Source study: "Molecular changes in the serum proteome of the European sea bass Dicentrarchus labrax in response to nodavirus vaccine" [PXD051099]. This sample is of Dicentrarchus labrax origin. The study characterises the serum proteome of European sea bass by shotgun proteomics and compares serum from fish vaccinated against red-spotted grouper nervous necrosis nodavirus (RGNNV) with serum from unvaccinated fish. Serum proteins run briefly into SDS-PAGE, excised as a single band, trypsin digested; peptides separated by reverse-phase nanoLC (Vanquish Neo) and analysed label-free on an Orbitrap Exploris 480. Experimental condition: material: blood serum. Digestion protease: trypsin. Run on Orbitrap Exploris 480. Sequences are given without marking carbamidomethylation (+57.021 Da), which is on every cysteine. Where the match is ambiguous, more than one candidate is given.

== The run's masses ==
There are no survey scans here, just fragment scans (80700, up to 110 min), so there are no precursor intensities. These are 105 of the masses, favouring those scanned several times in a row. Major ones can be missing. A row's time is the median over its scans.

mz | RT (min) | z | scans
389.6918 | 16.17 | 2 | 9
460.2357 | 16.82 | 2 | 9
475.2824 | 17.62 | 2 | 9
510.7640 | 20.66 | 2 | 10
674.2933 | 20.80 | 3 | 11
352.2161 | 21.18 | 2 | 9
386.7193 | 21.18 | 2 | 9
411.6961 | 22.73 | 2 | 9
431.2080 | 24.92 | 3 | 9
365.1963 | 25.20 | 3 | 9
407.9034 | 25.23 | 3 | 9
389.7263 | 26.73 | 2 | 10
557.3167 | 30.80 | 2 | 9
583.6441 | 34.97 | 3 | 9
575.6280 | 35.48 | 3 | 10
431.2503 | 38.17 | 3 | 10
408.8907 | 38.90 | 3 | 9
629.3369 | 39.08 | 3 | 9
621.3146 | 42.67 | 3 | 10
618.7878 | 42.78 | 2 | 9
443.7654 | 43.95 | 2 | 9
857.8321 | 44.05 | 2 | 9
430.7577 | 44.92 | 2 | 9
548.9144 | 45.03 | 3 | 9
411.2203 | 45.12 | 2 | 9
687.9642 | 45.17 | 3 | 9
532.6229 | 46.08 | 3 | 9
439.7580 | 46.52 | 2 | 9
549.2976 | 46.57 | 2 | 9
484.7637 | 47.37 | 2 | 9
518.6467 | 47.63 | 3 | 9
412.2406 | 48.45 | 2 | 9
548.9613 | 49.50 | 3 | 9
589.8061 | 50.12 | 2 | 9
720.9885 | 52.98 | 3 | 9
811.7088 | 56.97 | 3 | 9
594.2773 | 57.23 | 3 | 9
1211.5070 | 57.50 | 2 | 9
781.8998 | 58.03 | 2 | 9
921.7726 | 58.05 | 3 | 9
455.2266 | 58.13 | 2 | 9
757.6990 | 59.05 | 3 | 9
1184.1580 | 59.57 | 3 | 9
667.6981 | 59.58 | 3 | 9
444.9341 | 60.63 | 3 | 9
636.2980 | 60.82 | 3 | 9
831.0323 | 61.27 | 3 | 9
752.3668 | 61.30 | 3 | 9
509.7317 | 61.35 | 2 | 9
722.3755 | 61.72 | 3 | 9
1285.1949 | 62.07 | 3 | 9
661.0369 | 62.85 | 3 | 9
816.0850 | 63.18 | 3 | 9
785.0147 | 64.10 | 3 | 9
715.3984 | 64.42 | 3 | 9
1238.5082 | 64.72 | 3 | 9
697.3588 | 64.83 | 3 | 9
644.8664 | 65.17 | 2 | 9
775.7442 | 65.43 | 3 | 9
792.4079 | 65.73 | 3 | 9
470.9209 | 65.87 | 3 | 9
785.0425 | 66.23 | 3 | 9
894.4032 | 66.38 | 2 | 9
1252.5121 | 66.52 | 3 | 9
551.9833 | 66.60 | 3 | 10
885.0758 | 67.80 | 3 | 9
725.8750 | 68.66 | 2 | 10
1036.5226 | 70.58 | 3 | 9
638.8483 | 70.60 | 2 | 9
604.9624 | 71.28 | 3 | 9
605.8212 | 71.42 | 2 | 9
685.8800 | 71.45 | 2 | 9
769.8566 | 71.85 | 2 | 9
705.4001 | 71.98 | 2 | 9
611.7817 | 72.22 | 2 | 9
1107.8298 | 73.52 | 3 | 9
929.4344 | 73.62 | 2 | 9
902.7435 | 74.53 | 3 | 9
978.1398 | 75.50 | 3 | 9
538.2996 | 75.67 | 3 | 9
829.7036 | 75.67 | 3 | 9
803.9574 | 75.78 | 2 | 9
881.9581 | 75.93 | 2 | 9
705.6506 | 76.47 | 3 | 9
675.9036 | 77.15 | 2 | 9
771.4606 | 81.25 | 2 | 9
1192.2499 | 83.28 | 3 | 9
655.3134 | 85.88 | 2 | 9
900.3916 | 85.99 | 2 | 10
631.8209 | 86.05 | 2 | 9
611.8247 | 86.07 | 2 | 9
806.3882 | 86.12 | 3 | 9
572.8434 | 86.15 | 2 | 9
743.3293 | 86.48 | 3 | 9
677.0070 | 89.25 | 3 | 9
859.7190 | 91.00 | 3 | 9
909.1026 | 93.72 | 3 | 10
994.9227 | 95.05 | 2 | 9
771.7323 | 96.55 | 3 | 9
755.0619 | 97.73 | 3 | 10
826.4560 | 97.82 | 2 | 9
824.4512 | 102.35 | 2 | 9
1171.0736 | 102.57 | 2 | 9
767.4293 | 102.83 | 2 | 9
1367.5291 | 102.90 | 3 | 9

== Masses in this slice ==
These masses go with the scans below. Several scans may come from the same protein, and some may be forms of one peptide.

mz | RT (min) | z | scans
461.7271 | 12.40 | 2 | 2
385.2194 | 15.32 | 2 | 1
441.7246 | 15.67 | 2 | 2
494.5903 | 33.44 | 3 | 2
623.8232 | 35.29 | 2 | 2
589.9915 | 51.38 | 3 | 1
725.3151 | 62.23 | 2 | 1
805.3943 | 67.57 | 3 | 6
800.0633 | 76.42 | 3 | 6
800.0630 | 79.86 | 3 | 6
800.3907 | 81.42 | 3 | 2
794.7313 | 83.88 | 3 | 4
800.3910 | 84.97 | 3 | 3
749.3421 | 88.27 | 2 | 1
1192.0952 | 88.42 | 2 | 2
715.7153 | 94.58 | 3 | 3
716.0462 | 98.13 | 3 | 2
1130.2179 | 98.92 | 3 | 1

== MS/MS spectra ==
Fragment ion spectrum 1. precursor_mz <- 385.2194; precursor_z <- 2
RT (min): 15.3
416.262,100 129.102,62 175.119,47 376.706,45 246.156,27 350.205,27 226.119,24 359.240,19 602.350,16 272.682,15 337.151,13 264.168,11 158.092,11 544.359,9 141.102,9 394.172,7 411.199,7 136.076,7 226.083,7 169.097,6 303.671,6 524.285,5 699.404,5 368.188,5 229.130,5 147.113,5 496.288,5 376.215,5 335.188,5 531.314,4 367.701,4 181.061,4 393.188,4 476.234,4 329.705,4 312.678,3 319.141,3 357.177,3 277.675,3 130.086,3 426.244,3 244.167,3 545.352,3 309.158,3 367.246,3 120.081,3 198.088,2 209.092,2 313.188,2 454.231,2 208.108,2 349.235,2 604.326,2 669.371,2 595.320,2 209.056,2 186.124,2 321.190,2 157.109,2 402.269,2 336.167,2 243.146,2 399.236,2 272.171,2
Ion assignments: 157.11 (y1-H2O) | 158.09 (y1-NH3) | 175.12 (y1) | 186.12 (internal KG) | 198.09 (a2) | 209.06 (b2-NH3) | 226.08 (b2) | 229.13 (y2-NH3) | 243.15 (internal NK) | 246.16 (y2) | 264.17 (y5-NH3^2+) | 272.68 (y5^2+) | 321.19 (y6-NH3^2+) | 329.71 (y6^2+) | 336.17 (b3-H2O) | 337.15 (b3-NH3) | 359.24 (y3) | 376.22 (parent-H2O^2+) | 376.71 (parent-NH3^2+) | 393.19 (b4-H2O) | 394.17 (b4-NH3) | 399.24 (y4-NH3) | 411.20 (b4) | 416.26 (y4) | 496.29 (a5) | 524.29 (b5) | 544.36 (y5) | 595.32 (b6)
Hits: {"(-17.03)-QNKGLAR": 0.99}
Source protein: Inter-alpha-trypsin inhibitor heavy chain H3 (A0A8P4KAF5)

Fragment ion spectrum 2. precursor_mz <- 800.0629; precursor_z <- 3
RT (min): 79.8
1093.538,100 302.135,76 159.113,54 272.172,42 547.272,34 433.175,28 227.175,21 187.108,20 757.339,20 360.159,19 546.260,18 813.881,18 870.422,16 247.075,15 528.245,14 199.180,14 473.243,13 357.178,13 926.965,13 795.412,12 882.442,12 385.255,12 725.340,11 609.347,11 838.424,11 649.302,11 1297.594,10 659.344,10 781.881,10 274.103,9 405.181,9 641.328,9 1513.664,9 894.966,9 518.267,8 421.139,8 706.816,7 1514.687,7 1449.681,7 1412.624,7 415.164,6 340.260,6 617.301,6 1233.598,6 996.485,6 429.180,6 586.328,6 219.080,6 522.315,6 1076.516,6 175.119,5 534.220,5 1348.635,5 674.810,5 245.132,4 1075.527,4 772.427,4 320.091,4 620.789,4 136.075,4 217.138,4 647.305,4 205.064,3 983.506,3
Ion assignments: 159.11 (a2) | 175.12 (y1) | 187.11 (b2) | 199.18 (internal II-CO) | 205.06 (internal GM(+15.99)) | 217.14 (internal MI-CO) | 219.08 (internal DM-CO) | 227.18 (internal II) | 245.13 (internal MI) | 247.08 (internal DM) | 272.17 (y2) | 274.10 (internal TDG) | 302.14 (b3) | 320.09 (internal DGM(+15.99)) | 340.26 (internal IIL) | 360.16 (internal DMI) | 385.26 (y3) | 405.18 (a4) | 415.16 (b4-H2O) | 421.14 (internal TDGM(+15.99)) | 433.18 (b4) | 473.24 (internal DMII) | 518.27 (a5) | 522.32 (y4) | 528.25 (b5-H2O) | 546.26 (b5) | 547.27 (y10^2+) | 609.35 (y5) | 617.30 (y12-CH4SO^2+) | 620.79 (y11^2+) | 641.33 (b6-H2O) | 649.30 (y12^2+) | 659.34 (b6) | 706.82 (y13^2+) | 725.34 (y14-CH4SO^2+) | 757.34 (y14^2+) | 772.43 (b7) | 781.88 (y15-CH4SO^2+) | 795.41 (y7) | 813.88 (y15^2+) | 838.42 (y16-CH4SO^2+) | 870.42 (y16^2+) | 882.44 (y8) | 894.97 (y17-CH4SO^2+) | 926.97 (y17^2+) | 983.51 (y18^2+) | 996.49 (y9) | 1075.53 (y10-H2O) | 1076.52 (y10-NH3) | 1093.54 (y10) | 1233.60 (y12-CH4SO) | 1297.59 (y12) | 1412.62 (y13) | 1513.66 (y14)
Hits: {"SVDMIILLTDGM(+15.99)PNSGESHLPR": 0.99}
Source protein: Inter-alpha-trypsin inhibitor heavy chain H3 (A0A8P4KAF5)

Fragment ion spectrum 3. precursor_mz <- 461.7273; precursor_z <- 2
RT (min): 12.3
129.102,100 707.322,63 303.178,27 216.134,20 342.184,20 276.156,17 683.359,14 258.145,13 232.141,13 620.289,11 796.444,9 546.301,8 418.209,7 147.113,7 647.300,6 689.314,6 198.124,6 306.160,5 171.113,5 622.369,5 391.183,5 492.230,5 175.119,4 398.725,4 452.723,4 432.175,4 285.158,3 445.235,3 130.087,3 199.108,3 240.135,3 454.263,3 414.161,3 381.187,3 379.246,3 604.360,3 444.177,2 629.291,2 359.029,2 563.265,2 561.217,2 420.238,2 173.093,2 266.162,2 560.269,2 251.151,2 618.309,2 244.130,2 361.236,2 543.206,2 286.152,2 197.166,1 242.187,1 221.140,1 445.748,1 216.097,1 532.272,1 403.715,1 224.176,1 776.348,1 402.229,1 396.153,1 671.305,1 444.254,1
Ion assignments: 129.10 (y1-H2O) | 130.09 (y1-NH3) | 147.11 (y1) | 173.09 (internal AT) | 198.12 (b2-H2O) | 199.11 (b2-NH3) | 216.10 (internal SGA) | 216.13 (b2) | 258.15 (y2-H2O) | 276.16 (y2) | 285.16 (b3-H2O) | 391.18 (y3) | 418.21 (y8^2+) | 452.72 (parent-H2O^2+) | 492.23 (y4) | 532.27 (b6) | 563.27 (y5) | 620.29 (y6) | 629.29 (b7-H2O) | 647.30 (b7) | 689.31 (y7-H2O) | 707.32 (y7) | 776.35 (b8)
Hits: {"SKSGATDEK": 0.99}
Source protein: Inter-alpha-trypsin inhibitor heavy chain H3 (A0A8P4KAF5)

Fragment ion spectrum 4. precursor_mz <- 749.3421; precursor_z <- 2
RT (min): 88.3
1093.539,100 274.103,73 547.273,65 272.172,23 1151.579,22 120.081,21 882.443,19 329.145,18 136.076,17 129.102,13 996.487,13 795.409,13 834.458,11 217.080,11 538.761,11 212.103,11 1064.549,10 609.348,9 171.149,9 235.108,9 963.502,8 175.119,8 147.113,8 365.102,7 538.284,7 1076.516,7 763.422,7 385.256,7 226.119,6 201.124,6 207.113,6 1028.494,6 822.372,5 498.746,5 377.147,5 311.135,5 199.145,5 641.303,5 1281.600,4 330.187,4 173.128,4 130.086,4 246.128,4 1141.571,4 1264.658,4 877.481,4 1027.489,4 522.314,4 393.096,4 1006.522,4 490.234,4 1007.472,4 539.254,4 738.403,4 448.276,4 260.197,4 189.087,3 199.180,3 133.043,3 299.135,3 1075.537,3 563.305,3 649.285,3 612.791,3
Against scan 2, the neutral mass is about 900.50 Da lighter. Shared peaks include that scan's y3, y4, y5, y7, y8, y9, y10 and y10^2+.
Ion assignments: 175.12 (y1) | 189.09 (a2) | 212.10 (internal PN) | 217.08 (b2) | 272.17 (y2) | 274.10 (b3) | 299.14 (internal PNS) | 385.26 (y3) | 490.23 (y9-NH3^2+) | 498.75 (y9^2+) | 522.31 (y4) | 538.76 (y10-NH3^2+) | 547.27 (y10^2+) | 609.35 (y5) | 612.79 (y11^2+) | 641.30 (y12^2+) | 795.41 (y7) | 882.44 (y8) | 996.49 (y9) | 1075.54 (y10-H2O) | 1076.52 (y10-NH3) | 1093.54 (y10) | 1281.60 (y12)
Hits: {"TDGMPNSGESHLPR": 0.99}
Source protein: Inter-alpha-trypsin inhibitor heavy chain H3 (A0A8P4KAF5)

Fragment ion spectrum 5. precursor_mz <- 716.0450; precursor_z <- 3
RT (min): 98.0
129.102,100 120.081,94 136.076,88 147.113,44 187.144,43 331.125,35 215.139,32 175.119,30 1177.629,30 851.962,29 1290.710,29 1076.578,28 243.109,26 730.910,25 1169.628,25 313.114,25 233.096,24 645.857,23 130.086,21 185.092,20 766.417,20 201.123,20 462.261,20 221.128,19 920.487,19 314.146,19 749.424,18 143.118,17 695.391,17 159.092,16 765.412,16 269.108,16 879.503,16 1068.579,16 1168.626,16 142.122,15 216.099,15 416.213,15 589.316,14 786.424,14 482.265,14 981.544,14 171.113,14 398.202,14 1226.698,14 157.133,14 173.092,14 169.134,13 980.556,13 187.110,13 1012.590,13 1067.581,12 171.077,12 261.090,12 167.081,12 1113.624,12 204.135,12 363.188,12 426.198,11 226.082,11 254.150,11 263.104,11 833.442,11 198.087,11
Ion assignments: 175.12 (y1) | 198.09 (b3-H2O) | 216.10 (b3) | 313.11 (b4-H2O) | 314.15 (internal NQA) | 331.13 (b4) | 426.20 (b5-H2O) | 589.32 (y10^2+) | 645.86 (y11^2+) | 695.39 (y12^2+) | 730.91 (y13^2+) | 786.42 (y14-NH3^2+) | 851.96 (y15^2+) | 920.49 (y7) | 1076.58 (y9) | 1113.62 (y10-CH4SO) | 1177.63 (y10) | 1290.71 (y11)
Hits: {"GGTDINQAVLTGVEM(+15.99)LLKDR": 0.99}
Source protein: Inter-alpha-trypsin inhibitor heavy chain H3 (A0A8P4KAF5) (or a close relative)

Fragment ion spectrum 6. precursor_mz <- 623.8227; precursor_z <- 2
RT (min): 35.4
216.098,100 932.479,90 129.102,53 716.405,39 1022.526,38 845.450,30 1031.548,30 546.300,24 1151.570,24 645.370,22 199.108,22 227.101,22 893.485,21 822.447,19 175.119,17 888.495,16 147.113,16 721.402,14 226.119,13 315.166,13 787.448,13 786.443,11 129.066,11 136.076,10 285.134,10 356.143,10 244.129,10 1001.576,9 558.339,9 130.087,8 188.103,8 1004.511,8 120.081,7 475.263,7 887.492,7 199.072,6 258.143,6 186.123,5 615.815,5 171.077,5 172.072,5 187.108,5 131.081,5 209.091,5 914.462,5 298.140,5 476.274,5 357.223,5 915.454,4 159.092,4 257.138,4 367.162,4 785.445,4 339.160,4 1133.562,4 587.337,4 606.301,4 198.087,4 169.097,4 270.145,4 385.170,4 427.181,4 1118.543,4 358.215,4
Ion assignments: 169.10 (internal VS-H2O) | 175.12 (y1) | 187.11 (internal VS) | 188.10 (a2) | 198.09 (b2-H2O) | 199.07 (b2-NH3) | 216.10 (b2) | 298.14 (b3-NH3) | 315.17 (b3) | 385.17 (b4-NH3) | 475.26 (y4) | 546.30 (y5) | 645.37 (y6) | 716.41 (y7) | 845.45 (y8) | 914.46 (y9-H2O) | 915.45 (y9-NH3) | 932.48 (y9) | 1031.55 (y10)
Hits: {"TNVSEAVANSVR": 0.99}
Source protein: Triosephosphate isomerase (tpi1b, A0A8C4EEL3)

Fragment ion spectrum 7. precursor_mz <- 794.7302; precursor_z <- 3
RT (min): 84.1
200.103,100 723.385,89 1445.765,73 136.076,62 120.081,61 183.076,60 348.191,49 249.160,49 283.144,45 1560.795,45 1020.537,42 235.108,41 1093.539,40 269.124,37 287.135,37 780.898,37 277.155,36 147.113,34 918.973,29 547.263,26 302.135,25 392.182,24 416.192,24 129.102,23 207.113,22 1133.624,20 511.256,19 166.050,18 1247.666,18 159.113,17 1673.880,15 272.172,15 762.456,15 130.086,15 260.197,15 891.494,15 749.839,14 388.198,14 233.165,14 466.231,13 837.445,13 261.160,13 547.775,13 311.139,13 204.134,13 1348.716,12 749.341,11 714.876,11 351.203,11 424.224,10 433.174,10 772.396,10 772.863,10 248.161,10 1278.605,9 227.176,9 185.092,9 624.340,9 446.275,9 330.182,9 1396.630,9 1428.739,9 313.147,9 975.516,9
Relative to scan 2, this peptide measures about 16.00 Da lighter. Recurring here: scan 2's b3, b4, y2 and y10. Moved by the same mass, divided by the ion's charge: that scan's y13 to 1396.63, y14^2+ to 749.34, y17^2+ to 918.97, y18^2+ to 975.52.
Ion assignments: 159.11 (a2) | 272.17 (y2) | 302.14 (b3) | 433.17 (b4) | 749.34 (y14^2+) | 749.84 (y14^2+ iso1) | 918.97 (y17^2+) | 975.52 (y18^2+) | 1093.54 (y10) | 1396.63 (y13)
Hits: {"SVDMIILLTDGMPNSGESHLPR": 0.90}
Source protein: Inter-alpha-trypsin inhibitor heavy chain H3 (A0A8P4KAF5)
Probable second peptide in the scan: AQSFIYIDPTNIEESKTWLK, 3+, precursor 795.08. Ions: 147.11 (y1) | 200.10 (b2) | 260.20 (y2) | 287.14 (b3) | 446.28 (y3) | 762.46 (y6) | 891.49 (y7) | 1020.54 (y8) | 1133.62 (y9) | 1247.67 (y10) | 1348.72 (y11) | 1445.77 (y12) | 1560.80 (y13) | 1673.88 (y14)

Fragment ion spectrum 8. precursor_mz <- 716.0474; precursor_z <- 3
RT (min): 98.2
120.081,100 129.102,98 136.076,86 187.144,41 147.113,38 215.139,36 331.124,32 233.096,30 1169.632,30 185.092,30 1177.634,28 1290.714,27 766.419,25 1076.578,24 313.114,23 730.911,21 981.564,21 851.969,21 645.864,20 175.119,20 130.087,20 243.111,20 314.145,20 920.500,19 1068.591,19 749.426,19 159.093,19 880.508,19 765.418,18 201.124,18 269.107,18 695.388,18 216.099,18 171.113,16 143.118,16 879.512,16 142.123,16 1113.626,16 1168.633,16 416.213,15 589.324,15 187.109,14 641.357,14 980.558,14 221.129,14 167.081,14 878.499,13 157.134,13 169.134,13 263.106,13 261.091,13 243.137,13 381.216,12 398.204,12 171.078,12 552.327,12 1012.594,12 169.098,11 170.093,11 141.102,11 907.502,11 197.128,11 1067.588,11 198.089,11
The same precursor as scan 5 and at about the same time. The peaks in common include that scan's y9, y10, y10^2+, y11, y11^2+, y12^2+, y13^2+ and y15^2+.
Ion assignments: 175.12 (y1) | 198.09 (b3-H2O) | 216.10 (b3) | 313.11 (b4-H2O) | 314.15 (internal NQA) | 331.12 (b4) | 589.32 (y10^2+) | 645.86 (y11^2+) | 695.39 (y12^2+) | 730.91 (y13^2+) | 851.97 (y15^2+) | 920.50 (y7) | 1076.58 (y9) | 1113.63 (y10-CH4SO) | 1177.63 (y10) | 1290.71 (y11)
Hits: {"GGTDINQAVLTGVEM(+15.99)LLKDR": 0.98}
Source protein: Inter-alpha-trypsin inhibitor heavy chain H3 (A0A8P4KAF5) (or a close relative)

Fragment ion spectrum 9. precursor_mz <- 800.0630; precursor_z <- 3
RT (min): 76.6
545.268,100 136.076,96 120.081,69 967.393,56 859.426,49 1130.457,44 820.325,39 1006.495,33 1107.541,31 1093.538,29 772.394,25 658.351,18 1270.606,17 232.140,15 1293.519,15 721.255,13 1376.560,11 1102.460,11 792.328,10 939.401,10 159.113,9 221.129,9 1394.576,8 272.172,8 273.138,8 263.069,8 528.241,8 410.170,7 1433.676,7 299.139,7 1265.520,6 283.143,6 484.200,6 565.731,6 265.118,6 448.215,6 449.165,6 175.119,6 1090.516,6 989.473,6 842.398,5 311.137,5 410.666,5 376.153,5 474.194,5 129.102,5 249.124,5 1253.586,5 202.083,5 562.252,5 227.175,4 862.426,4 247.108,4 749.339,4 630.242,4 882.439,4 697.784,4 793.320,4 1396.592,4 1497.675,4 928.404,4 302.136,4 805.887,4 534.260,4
The same precursor as scan 2, but 3 min earlier. A modification may sit on another residue here, which would move the fragments between the two sites. The peaks in common include scan 2's b3, y1, y2, y8 and y10.
Ion assignments: 159.11 (a2) | 175.12 (y1) | 272.17 (y2) | 302.14 (b3) | 449.17 (b4) | 534.26 (a5) | 562.25 (b5) | 749.34 (y14^2+) | 805.89 (y15^2+) | 862.43 (y16^2+) | 882.44 (y8) | 1093.54 (y10) | 1497.68 (y14)
Hits: {"SVDM(+15.99)IILLTDGMPNSGESHLPR": 0.90}
Source protein: Inter-alpha-trypsin inhibitor heavy chain H3 (A0A8P4KAF5)
Probable second peptide in the scan: SRDDSCVFYYTFSNLPSEGR, 3+, precursor 800.69. Ions: 232.14 (y2) | 448.22 (y4) | 474.19 (b4) | 545.27 (y5) | 658.35 (y6) | 721.26 (b6) | 772.39 (y7) | 820.33 (b7) | 859.43 (y8) | 967.39 (b8) | 1006.50 (y9) | 1107.54 (y10) | 1130.46 (b9) | 1270.61 (y11) | 1293.52 (b10) | 1394.58 (b11) | 1433.68 (y12)

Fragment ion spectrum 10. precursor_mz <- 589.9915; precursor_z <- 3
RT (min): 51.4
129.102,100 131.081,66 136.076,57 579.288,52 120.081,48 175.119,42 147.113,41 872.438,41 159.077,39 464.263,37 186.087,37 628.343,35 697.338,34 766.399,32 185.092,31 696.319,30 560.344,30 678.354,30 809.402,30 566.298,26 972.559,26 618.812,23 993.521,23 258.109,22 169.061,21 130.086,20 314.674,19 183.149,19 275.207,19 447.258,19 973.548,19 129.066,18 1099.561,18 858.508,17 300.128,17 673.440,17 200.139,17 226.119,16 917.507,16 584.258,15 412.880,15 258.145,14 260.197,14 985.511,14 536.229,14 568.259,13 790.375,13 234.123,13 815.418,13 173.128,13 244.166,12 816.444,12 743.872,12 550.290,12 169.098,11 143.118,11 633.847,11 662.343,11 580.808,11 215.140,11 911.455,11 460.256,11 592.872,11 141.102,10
Ion assignments: 129.10 (y1-H2O) | 130.09 (y1-NH3) | 147.11 (y1) | 185.09 (a2) | 275.21 (y2) | 447.26 (y4) | 560.34 (y5) | 584.26 (b6) | 697.34 (b7) | 858.51 (y8) | 972.56 (y9)
Hits: {"DPNSGILVNGQIIGDKK": 0.99}
Source protein: Inter-alpha-trypsin inhibitor heavy chain H3 (A0A8P4KAF5)

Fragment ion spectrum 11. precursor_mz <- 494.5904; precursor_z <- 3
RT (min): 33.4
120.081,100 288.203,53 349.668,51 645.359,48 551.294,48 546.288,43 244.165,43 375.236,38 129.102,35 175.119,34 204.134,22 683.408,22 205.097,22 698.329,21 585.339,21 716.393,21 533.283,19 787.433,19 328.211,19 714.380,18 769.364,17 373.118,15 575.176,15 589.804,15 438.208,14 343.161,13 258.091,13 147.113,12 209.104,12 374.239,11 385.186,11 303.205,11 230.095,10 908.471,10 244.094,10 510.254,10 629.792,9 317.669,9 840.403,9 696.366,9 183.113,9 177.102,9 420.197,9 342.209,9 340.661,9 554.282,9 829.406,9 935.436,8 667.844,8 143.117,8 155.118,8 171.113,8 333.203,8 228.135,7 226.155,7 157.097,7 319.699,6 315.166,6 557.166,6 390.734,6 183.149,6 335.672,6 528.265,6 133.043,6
Ion assignments: 120.08 (imm. F) | 129.10 (y1-H2O) | 133.04 (imm. C(cam)) | 147.11 (y1) | 177.10 (a2) | 205.10 (b2) | 226.16 (y2-H2O) | 228.14 (internal GVA) | 244.17 (y2) | 385.19 (internal AAQN) | 510.25 (y8-NH3^2+) | 554.28 (y9^2+) | 589.80 (y10^2+) | 667.84 (y12^2+) | 908.47 (y7)
Hits: {"FGVAAQNCYKVPK": 0.99}
Source protein: Triosephosphate isomerase (tpi1b, A0A8C4EEL3)
Probable second peptide in the scan: AHGATIM(+15.99)AAVGDAVGK, 3+, precursor 495.59. Ions: 204.13 (y2) | 209.10 (b2) | 374.24 (y4) | 438.21 (b5) | 546.29 (y6) | 551.29 (b6) | 645.36 (y7) | 698.33 (b7) | 716.39 (y8) | 769.36 (b8) | 787.43 (y9) | 840.40 (b9)

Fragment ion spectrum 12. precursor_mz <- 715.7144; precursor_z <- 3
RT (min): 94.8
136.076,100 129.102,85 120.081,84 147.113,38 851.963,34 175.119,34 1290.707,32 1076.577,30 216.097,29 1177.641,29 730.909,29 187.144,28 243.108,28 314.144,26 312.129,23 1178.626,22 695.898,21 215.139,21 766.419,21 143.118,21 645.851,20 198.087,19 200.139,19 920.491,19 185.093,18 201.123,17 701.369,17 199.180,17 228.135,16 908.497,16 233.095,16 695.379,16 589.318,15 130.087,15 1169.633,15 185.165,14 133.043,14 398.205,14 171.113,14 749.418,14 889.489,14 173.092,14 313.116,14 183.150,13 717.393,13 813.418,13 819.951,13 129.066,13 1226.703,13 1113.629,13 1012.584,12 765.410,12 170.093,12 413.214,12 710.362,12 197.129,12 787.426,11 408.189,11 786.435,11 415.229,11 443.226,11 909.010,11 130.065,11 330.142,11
Ion assignments: 175.12 (y1) | 198.09 (b3-H2O) | 216.10 (b3) | 312.13 (b4-H2O) | 313.12 (b4-NH3) | 314.14 (internal NQA) | 330.14 (b4) | 413.21 (internal NQAV) | 415.23 (a5) | 443.23 (b5) | 589.32 (y10^2+) | 645.85 (y11^2+) | 730.91 (y13^2+) | 786.44 (y14-NH3^2+) | 851.96 (y15^2+) | 908.50 (y16^2+) | 920.49 (y7) | 1012.58 (y9-CH4SO) | 1076.58 (y9) | 1113.63 (y10-CH4SO) | 1177.64 (y10) | 1290.71 (y11)
Hits: {"GGTNINQAVLTGVEM(+15.99)LLKDR": 0.99}
Source protein: Inter-alpha-trypsin inhibitor heavy chain H3 (A0A8P4KAF5)

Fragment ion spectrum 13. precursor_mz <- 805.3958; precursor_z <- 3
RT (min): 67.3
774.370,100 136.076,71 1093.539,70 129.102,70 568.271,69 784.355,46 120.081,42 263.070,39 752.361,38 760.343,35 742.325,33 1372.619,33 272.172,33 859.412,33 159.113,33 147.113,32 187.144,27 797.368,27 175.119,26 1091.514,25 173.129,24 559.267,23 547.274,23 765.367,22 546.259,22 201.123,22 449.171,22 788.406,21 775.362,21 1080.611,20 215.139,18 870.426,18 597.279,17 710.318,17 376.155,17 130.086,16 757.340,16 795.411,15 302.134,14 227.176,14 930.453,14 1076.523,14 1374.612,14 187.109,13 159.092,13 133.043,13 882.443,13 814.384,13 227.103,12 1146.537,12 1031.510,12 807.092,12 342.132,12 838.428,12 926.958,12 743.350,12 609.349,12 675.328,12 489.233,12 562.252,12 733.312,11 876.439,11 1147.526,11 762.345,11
Against scan 9, this peptide measures about 16.00 Da heavier. Recurring here: that scan's b3, b4, b5, y1, y2, y8 and y10. Moved by the same mass, divided by the ion's charge: that scan's y14^2+ to 757.34, y16^2+ to 870.43.
Ion assignments: 159.11 (a2) | 175.12 (y1) | 187.11 (b2) | 272.17 (y2) | 302.13 (b3) | 376.16 (internal DM(+15.99)I) | 449.17 (b4) | 547.27 (y10^2+) | 562.25 (b5) | 609.35 (y5) | 757.34 (y14^2+) | 795.41 (y7) | 838.43 (y16-CH4SO^2+) | 870.43 (y16^2+) | 882.44 (y8) | 926.96 (y17^2+) | 1076.52 (y10-NH3) | 1093.54 (y10)
Hits: {"SVDM(+15.99)IILLTDGM(+15.99)PNSGESHLPR": 0.99}
Source protein: Inter-alpha-trypsin inhibitor heavy chain H3 (A0A8P4KAF5)

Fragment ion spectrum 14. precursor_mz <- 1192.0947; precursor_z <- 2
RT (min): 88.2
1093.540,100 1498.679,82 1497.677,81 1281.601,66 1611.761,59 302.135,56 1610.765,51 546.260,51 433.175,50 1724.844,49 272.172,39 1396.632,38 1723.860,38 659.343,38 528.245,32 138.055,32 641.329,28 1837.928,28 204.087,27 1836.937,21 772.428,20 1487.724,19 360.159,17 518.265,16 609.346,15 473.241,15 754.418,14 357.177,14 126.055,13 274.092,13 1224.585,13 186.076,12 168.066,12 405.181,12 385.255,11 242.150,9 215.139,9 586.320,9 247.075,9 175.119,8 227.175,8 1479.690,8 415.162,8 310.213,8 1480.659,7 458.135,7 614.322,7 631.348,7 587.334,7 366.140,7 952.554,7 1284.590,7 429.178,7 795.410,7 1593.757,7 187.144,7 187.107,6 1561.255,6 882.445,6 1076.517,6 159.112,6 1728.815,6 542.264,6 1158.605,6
Ion assignments: 159.11 (a2) | 175.12 (y1) | 187.11 (b2) | 187.14 (internal LT-CO) | 215.14 (internal LT) | 227.18 (internal II) | 247.08 (internal DM) | 272.17 (y2) | 302.14 (b3) | 360.16 (internal DMI) | 385.26 (y3) | 405.18 (a4) | 415.16 (b4-H2O) | 433.18 (b4) | 473.24 (internal DMII) | 518.27 (a5) | 528.25 (b5-H2O) | 546.26 (b5) | 609.35 (y5) | 631.35 (a6) | 641.33 (b6-H2O) | 659.34 (b6) | 754.42 (b7-H2O) | 772.43 (b7) | 795.41 (y7) | 882.45 (y8) | 1076.52 (y10-NH3) | 1093.54 (y10) | 1158.61 (b11) | 1224.59 (y11) | 1281.60 (y12) | 1396.63 (y13) | 1480.66 (y14-NH3) | 1497.68 (y14) | 1498.68 (y14 iso1) | 1610.77 (y15) | 1611.76 (y15 iso1) | 1723.86 (y16) | 1836.94 (y17) | 1837.93 (y17 iso1)
Hits: {"SVDMIILLTDGMPNSGESHLPR at M+1": 0.99}
Source protein: Inter-alpha-trypsin inhibitor heavy chain H3 (A0A8P4KAF5)

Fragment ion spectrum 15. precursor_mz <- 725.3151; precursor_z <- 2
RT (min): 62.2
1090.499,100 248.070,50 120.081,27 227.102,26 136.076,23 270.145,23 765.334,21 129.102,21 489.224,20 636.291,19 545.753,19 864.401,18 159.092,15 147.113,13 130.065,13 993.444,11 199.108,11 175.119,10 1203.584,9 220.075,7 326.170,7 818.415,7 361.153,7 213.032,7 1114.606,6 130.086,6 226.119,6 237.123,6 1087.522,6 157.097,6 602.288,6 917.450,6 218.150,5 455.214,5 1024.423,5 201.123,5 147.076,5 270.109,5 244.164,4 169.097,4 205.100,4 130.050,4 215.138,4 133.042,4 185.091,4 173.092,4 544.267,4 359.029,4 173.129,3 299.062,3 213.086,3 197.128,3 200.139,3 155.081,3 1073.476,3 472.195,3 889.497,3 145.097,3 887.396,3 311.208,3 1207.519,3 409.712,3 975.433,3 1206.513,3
Ion assignments: none
Hits: unknown
Seems to contain ions of: SCLPEVEFPCGR, 2+, precursor 725.83. Ions: 175.12 (y1) | 248.07 (b2) | 361.15 (b3) | 489.22 (y4) | 636.29 (y5) | 765.33 (y6) | 864.40 (y7) | 993.44 (y8) | 1090.50 (y9) | 1203.58 (y10)

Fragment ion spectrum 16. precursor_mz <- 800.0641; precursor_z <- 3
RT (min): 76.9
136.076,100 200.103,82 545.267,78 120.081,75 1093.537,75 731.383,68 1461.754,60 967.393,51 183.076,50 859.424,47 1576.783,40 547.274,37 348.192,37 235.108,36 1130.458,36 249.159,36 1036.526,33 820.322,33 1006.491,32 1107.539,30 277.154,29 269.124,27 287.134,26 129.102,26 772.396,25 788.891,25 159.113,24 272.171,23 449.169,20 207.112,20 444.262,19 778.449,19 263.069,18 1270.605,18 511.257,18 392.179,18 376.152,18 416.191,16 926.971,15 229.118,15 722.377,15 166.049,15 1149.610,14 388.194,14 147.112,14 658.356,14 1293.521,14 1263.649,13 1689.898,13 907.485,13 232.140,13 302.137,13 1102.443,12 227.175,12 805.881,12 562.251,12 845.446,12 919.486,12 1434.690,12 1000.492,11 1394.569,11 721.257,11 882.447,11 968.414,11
The same precursor as scan 9 and at about the same time. Shared peaks include that scan's b3, b4, b5, y2, y8, y10 and y15^2+.
Ion assignments: 159.11 (a2) | 272.17 (y2) | 302.14 (b3) | 449.17 (b4) | 547.27 (y10^2+) | 562.25 (b5) | 805.88 (y15^2+) | 882.45 (y8) | 1093.54 (y10)
Hits: {"SVDM(+15.99)IILLTDGMPNSGESHLPR": 0.90}
Source protein: Inter-alpha-trypsin inhibitor heavy chain H3 (A0A8P4KAF5)
Probable second peptide in the scan: SRDDSCVFYYTFSNLPSEGR, 3+, precursor 800.69. Ions: 232.14 (y2) | 545.27 (y5) | 721.26 (b6) | 772.40 (y7) | 820.32 (b7) | 859.42 (y8) | 967.39 (b8) | 1006.49 (y9) | 1107.54 (y10) | 1130.46 (b9) | 1270.61 (y11) | 1293.52 (b10) | 1394.57 (b11)

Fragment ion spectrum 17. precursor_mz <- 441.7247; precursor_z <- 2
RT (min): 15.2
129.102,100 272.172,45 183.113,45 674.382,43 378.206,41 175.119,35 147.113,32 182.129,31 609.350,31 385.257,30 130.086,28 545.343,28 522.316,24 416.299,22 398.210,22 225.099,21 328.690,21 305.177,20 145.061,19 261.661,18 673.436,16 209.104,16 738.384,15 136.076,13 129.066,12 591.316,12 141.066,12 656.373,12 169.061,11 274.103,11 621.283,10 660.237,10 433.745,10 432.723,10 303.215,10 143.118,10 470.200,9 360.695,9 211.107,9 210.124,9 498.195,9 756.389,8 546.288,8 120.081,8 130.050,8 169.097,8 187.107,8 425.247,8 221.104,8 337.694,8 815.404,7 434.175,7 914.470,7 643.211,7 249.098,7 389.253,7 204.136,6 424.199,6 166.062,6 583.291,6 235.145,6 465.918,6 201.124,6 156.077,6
Relative to scan 4, the neutral mass is about 615.23 Da lighter. Recurring here: scan 4's y1, y2, y3, y4 and y5. Moved by the same mass, divided by the ion's charge: scan 4's y11^2+ to 305.18 (y5^2+ here).
Ion assignments: 145.06 (b2) | 175.12 (y1) | 261.66 (y4^2+) | 272.17 (y2) | 274.10 (b3) | 305.18 (y5^2+) | 360.70 (y6-H2O^2+) | 385.26 (y3) | 398.21 (y7^2+) | 432.72 (parent-H2O^2+) | 470.20 (a5) | 498.20 (b5) | 522.32 (y4) | 609.35 (y5) | 738.38 (y6)
Hits: {"SGESHLPR": 0.99}
Source protein: Inter-alpha-trypsin inhibitor heavy chain H3 (A0A8P4KAF5)

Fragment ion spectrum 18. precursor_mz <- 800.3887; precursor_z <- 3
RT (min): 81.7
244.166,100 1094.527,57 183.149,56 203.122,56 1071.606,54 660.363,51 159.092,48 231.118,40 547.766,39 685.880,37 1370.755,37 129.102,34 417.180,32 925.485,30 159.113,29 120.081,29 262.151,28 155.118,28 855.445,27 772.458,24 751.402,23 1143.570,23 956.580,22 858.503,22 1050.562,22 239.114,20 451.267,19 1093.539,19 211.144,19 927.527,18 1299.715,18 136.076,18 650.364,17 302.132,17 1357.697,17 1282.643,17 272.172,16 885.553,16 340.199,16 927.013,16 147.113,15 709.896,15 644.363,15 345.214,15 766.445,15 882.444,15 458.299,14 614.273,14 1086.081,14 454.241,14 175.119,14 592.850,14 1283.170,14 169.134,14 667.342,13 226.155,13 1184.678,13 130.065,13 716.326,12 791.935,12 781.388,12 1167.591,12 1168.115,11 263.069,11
Ion assignments: 159.11 (a2) | 175.12 (y1) | 272.17 (y2) | 302.13 (b3) | 547.77 (y10^2+) | 882.44 (y8) | 1094.53 (y10)
Hits: {"SVDMIILLTDGM(+15.99)PN(+0.98)SGESHLPR": 0.25, "SVDM(+15.99)IILLTDGMPN(+0.98)SGESHLPR": 0.20, "other": 0.55}
Source protein: Inter-alpha-trypsin inhibitor heavy chain H3 (A0A8P4KAF5), if the peptide is right

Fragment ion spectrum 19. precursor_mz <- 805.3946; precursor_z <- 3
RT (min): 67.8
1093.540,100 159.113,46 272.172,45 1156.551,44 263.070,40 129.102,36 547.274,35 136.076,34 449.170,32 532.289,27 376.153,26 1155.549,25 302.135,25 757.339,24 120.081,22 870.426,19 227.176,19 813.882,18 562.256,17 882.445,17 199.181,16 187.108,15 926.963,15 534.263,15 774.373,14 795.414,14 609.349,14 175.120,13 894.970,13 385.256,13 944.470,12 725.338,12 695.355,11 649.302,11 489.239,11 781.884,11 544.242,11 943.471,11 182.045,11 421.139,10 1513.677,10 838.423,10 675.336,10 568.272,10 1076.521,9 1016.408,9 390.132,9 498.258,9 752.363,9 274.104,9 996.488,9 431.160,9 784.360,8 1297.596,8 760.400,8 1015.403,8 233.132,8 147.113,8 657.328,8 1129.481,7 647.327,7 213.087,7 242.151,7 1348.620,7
Same precursor as scan 13 and at about the same time. Recurring here: that scan's y5, y7, y8, y10, y10^2+, y14^2+, y16^2+ and y17^2+.
Ion assignments: 159.11 (a2) | 175.12 (y1) | 187.11 (b2) | 199.18 (internal II-CO) | 227.18 (internal II) | 263.07 (internal DM(+15.99)) | 272.17 (y2) | 274.10 (internal TDG) | 302.14 (b3) | 376.15 (internal DM(+15.99)I) | 385.26 (y3) | 421.14 (internal TDGM(+15.99)) | 431.16 (b4-H2O) | 449.17 (b4) | 489.24 (internal DM(+15.99)II) | 498.26 (b5-CH4SO) | 534.26 (a5) | 544.24 (b5-H2O) | 547.27 (y10^2+) | 562.26 (b5) | 609.35 (y5) | 649.30 (y12^2+) | 657.33 (b6-H2O) | 675.34 (b6) | 725.34 (y14-CH4SO^2+) | 757.34 (y14^2+) | 781.88 (y15-CH4SO^2+) | 795.41 (y7) | 813.88 (y15^2+) | 838.42 (y16-CH4SO^2+) | 870.43 (y16^2+) | 882.45 (y8) | 894.97 (y17-CH4SO^2+) | 926.96 (y17^2+) | 996.49 (y9) | 1076.52 (y10-NH3) | 1093.54 (y10) | 1297.60 (y12) | 1348.62 (y13-CH4SO) | 1513.68 (y14)
Hits: {"SVDM(+15.99)IILLTDGM(+15.99)PNSGESHLPR": 0.99}
Source protein: Inter-alpha-trypsin inhibitor heavy chain H3 (A0A8P4KAF5)
Probable second peptide in the scan: GGKDSQM(+15.99)YMIQPDTFYPPYR, 3+, precursor 804.03. Ions: 532.29 (y4) | 695.36 (y5) | 943.47 (y7) | 1155.55 (y9)

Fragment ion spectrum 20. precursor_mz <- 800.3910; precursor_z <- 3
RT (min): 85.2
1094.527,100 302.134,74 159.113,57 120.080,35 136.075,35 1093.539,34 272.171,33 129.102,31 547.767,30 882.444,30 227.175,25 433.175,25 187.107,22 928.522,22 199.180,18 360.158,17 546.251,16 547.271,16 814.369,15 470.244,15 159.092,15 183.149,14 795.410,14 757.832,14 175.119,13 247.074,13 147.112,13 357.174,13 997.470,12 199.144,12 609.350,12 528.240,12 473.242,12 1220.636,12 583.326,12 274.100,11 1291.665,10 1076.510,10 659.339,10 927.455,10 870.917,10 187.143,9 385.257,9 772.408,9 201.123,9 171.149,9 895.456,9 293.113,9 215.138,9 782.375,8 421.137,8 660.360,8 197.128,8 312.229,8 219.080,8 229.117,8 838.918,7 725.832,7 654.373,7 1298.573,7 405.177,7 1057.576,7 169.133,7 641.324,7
Relative to scan 16, the neutral mass is about 0.98 Da heavier. Recurring here: scan 16's b3, y2 and y8. Moved by the same mass, divided by the ion's charge: scan 16's y10 to 1094.53, y10^2+ to 547.77.
Ion assignments: 159.11 (a2) | 175.12 (y1) | 187.11 (b2) | 187.14 (internal LT-CO) | 197.13 (internal LT-H2O) | 199.18 (internal II-CO) | 215.14 (internal LT) | 219.08 (internal DM-CO) | 227.18 (internal II) | 247.07 (internal DM) | 272.17 (y2) | 302.13 (b3) | 360.16 (internal DMI) | 385.26 (y3) | 405.18 (a4) | 421.14 (internal TDGM(+15.99)) | 433.18 (b4) | 473.24 (internal DMII) | 528.24 (b5-H2O) | 546.25 (b5) | 547.77 (y10^2+) | 609.35 (y5) | 641.32 (b6-H2O) | 659.34 (b6) | 725.83 (y14-CH4SO^2+) | 757.83 (y14^2+) | 782.38 (y15-CH4SO^2+) | 795.41 (y7) | 814.37 (y15^2+) | 838.92 (y16-CH4SO^2+) | 870.92 (y16^2+) | 882.44 (y8) | 895.46 (y17-CH4SO^2+) | 927.46 (y17^2+) | 997.47 (y9) | 1076.51 (y10-H2O) | 1094.53 (y10) | 1298.57 (y12)
Hits: {"SVDMIILLTDGM(+15.99)PN(+0.98)SGESHLPR": 0.99}
Source protein: Inter-alpha-trypsin inhibitor heavy chain H3 (A0A8P4KAF5)

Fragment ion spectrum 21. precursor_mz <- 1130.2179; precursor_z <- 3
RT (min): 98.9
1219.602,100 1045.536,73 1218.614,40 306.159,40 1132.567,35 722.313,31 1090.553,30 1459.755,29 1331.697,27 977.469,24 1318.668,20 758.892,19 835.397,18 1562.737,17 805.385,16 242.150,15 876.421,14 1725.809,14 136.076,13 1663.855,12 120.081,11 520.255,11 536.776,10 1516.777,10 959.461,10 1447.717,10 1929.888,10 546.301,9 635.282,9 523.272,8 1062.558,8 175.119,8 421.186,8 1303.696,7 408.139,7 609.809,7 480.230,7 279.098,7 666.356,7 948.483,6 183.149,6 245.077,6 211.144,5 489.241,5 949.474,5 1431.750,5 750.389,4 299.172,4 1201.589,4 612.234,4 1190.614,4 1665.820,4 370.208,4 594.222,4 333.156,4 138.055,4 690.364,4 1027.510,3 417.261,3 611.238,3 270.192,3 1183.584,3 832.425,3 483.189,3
Ion assignments: 120.08 (imm. F) | 136.08 (imm. Y) | 175.12 (y1) | 183.15 (internal PL-CO) | 211.14 (internal PL) | 242.15 (internal LQ) | 245.08 (internal DE) | 270.19 (b2) | 279.10 (internal YD) | 299.17 (internal LQG) | 306.16 (y2) | 333.16 (internal QGF) | 370.21 (internal QLQ) | 408.14 (internal YDE) | 417.26 (b3) | 421.19 (y3) | 480.23 (b9-H2O^2+) | 483.19 (internal GFYD) | 489.24 (b9^2+) | 520.26 (y4) | 523.27 (y9^2+) | 536.78 (b10-H2O^2+) | 546.30 (b4) | 609.81 (b11^2+) | 635.28 (y5) | 666.36 (b12^2+) | 690.36 (b6) | 722.31 (y6) | 758.89 (b14^2+) | 805.39 (b7) | 832.43 (b15^2+) | 835.40 (y7) | 876.42 (b8) | 948.48 (y8) | 949.47 (a9) | 959.46 (b9-H2O) | 977.47 (b9) | 1045.54 (y9) | 1062.56 (a10) | 1090.55 (b10) | 1132.57 (y10) | 1190.61 (a11) | 1201.59 (b11-NH3) | 1218.61 (b11) | 1219.60 (y11) | 1303.70 (a12) | 1318.67 (y12) | 1331.70 (b12) | 1447.72 (y13) | 1459.76 (b13) | 1516.78 (b14) | 1562.74 (y14) | 1663.86 (b15) | 1725.81 (y15) | 1929.89 (y17)
Hits: {"RIFEGSDATLQLQGFYDEVSSPLLSDVDMR": 0.99}
Source protein: Inter-alpha-trypsin inhibitor heavy chain H3 (A0A8P4KAF5)

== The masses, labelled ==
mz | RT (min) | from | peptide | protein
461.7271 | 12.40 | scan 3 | SKSGATDEK | Inter-alpha-trypsin inhibitor heavy chain H3 (A0A8P4KAF5)
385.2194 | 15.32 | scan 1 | (-17.03)-QNKGLAR | Inter-alpha-trypsin inhibitor heavy chain H3 (A0A8P4KAF5)
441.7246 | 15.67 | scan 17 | SGESHLPR | Inter-alpha-trypsin inhibitor heavy chain H3 (A0A8P4KAF5)
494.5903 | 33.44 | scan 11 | FGVAAQNCYKVPK | tpi1b
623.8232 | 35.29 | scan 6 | TNVSEAVANSVR | tpi1b
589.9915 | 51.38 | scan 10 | DPNSGILVNGQIIGDKK | Inter-alpha-trypsin inhibitor heavy chain H3 (A0A8P4KAF5)
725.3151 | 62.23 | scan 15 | unassigned | -
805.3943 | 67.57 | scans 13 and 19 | SVDM(+15.99)IILLTDGM(+15.99)PNSGESHLPR | Inter-alpha-trypsin inhibitor heavy chain H3 (A0A8P4KAF5)
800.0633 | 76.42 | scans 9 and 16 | SVDM(+15.99)IILLTDGMPNSGESHLPR | Inter-alpha-trypsin inhibitor heavy chain H3 (A0A8P4KAF5)
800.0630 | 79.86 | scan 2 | SVDMIILLTDGM(+15.99)PNSGESHLPR | Inter-alpha-trypsin inhibitor heavy chain H3 (A0A8P4KAF5)
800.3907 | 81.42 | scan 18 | SVDMIILLTDGM(+15.99)PN(+0.98)SGESHLPR (only a guess) | Inter-alpha-trypsin inhibitor heavy chain H3 (A0A8P4KAF5), if the peptide is right
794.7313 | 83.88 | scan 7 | SVDMIILLTDGMPNSGESHLPR | Inter-alpha-trypsin inhibitor heavy chain H3 (A0A8P4KAF5)
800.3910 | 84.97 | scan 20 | SVDMIILLTDGM(+15.99)PN(+0.98)SGESHLPR | Inter-alpha-trypsin inhibitor heavy chain H3 (A0A8P4KAF5)
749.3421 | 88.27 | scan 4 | TDGMPNSGESHLPR | Inter-alpha-trypsin inhibitor heavy chain H3 (A0A8P4KAF5)
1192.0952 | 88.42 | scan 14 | SVDMIILLTDGMPNSGESHLPR at M+1 | Inter-alpha-trypsin inhibitor heavy chain H3 (A0A8P4KAF5)
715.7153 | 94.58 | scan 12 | GGTNINQAVLTGVEM(+15.99)LLKDR | Inter-alpha-trypsin inhibitor heavy chain H3 (A0A8P4KAF5)
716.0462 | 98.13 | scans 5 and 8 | GGTDINQAVLTGVEM(+15.99)LLKDR | Inter-alpha-trypsin inhibitor heavy chain H3 (A0A8P4KAF5) (or a close relative)
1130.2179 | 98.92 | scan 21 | RIFEGSDATLQLQGFYDEVSSPLLSDVDMR | Inter-alpha-trypsin inhibitor heavy chain H3 (A0A8P4KAF5)

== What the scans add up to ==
- Scans 1, 2, 3, 4, 5, 7, 8, 9, 10, 12, 13, 14, 16, 17, 19, 20 and 21: 9 peptides of Inter-alpha-trypsin inhibitor heavy chain H3 (A0A8P4KAF5). These scans cover residues 372-391, 400-421, 456-492, 574-582 and 689-705 of its 890 residues. 1 of the peptides could also come from a close relative. Scan 18 may belong here too.
- Scans 6 and 11: 2 peptides of Triosephosphate isomerase (tpi1b, A0A8C4EEL3). These scans cover residues 58-70 and 193-204 of its 247 residues.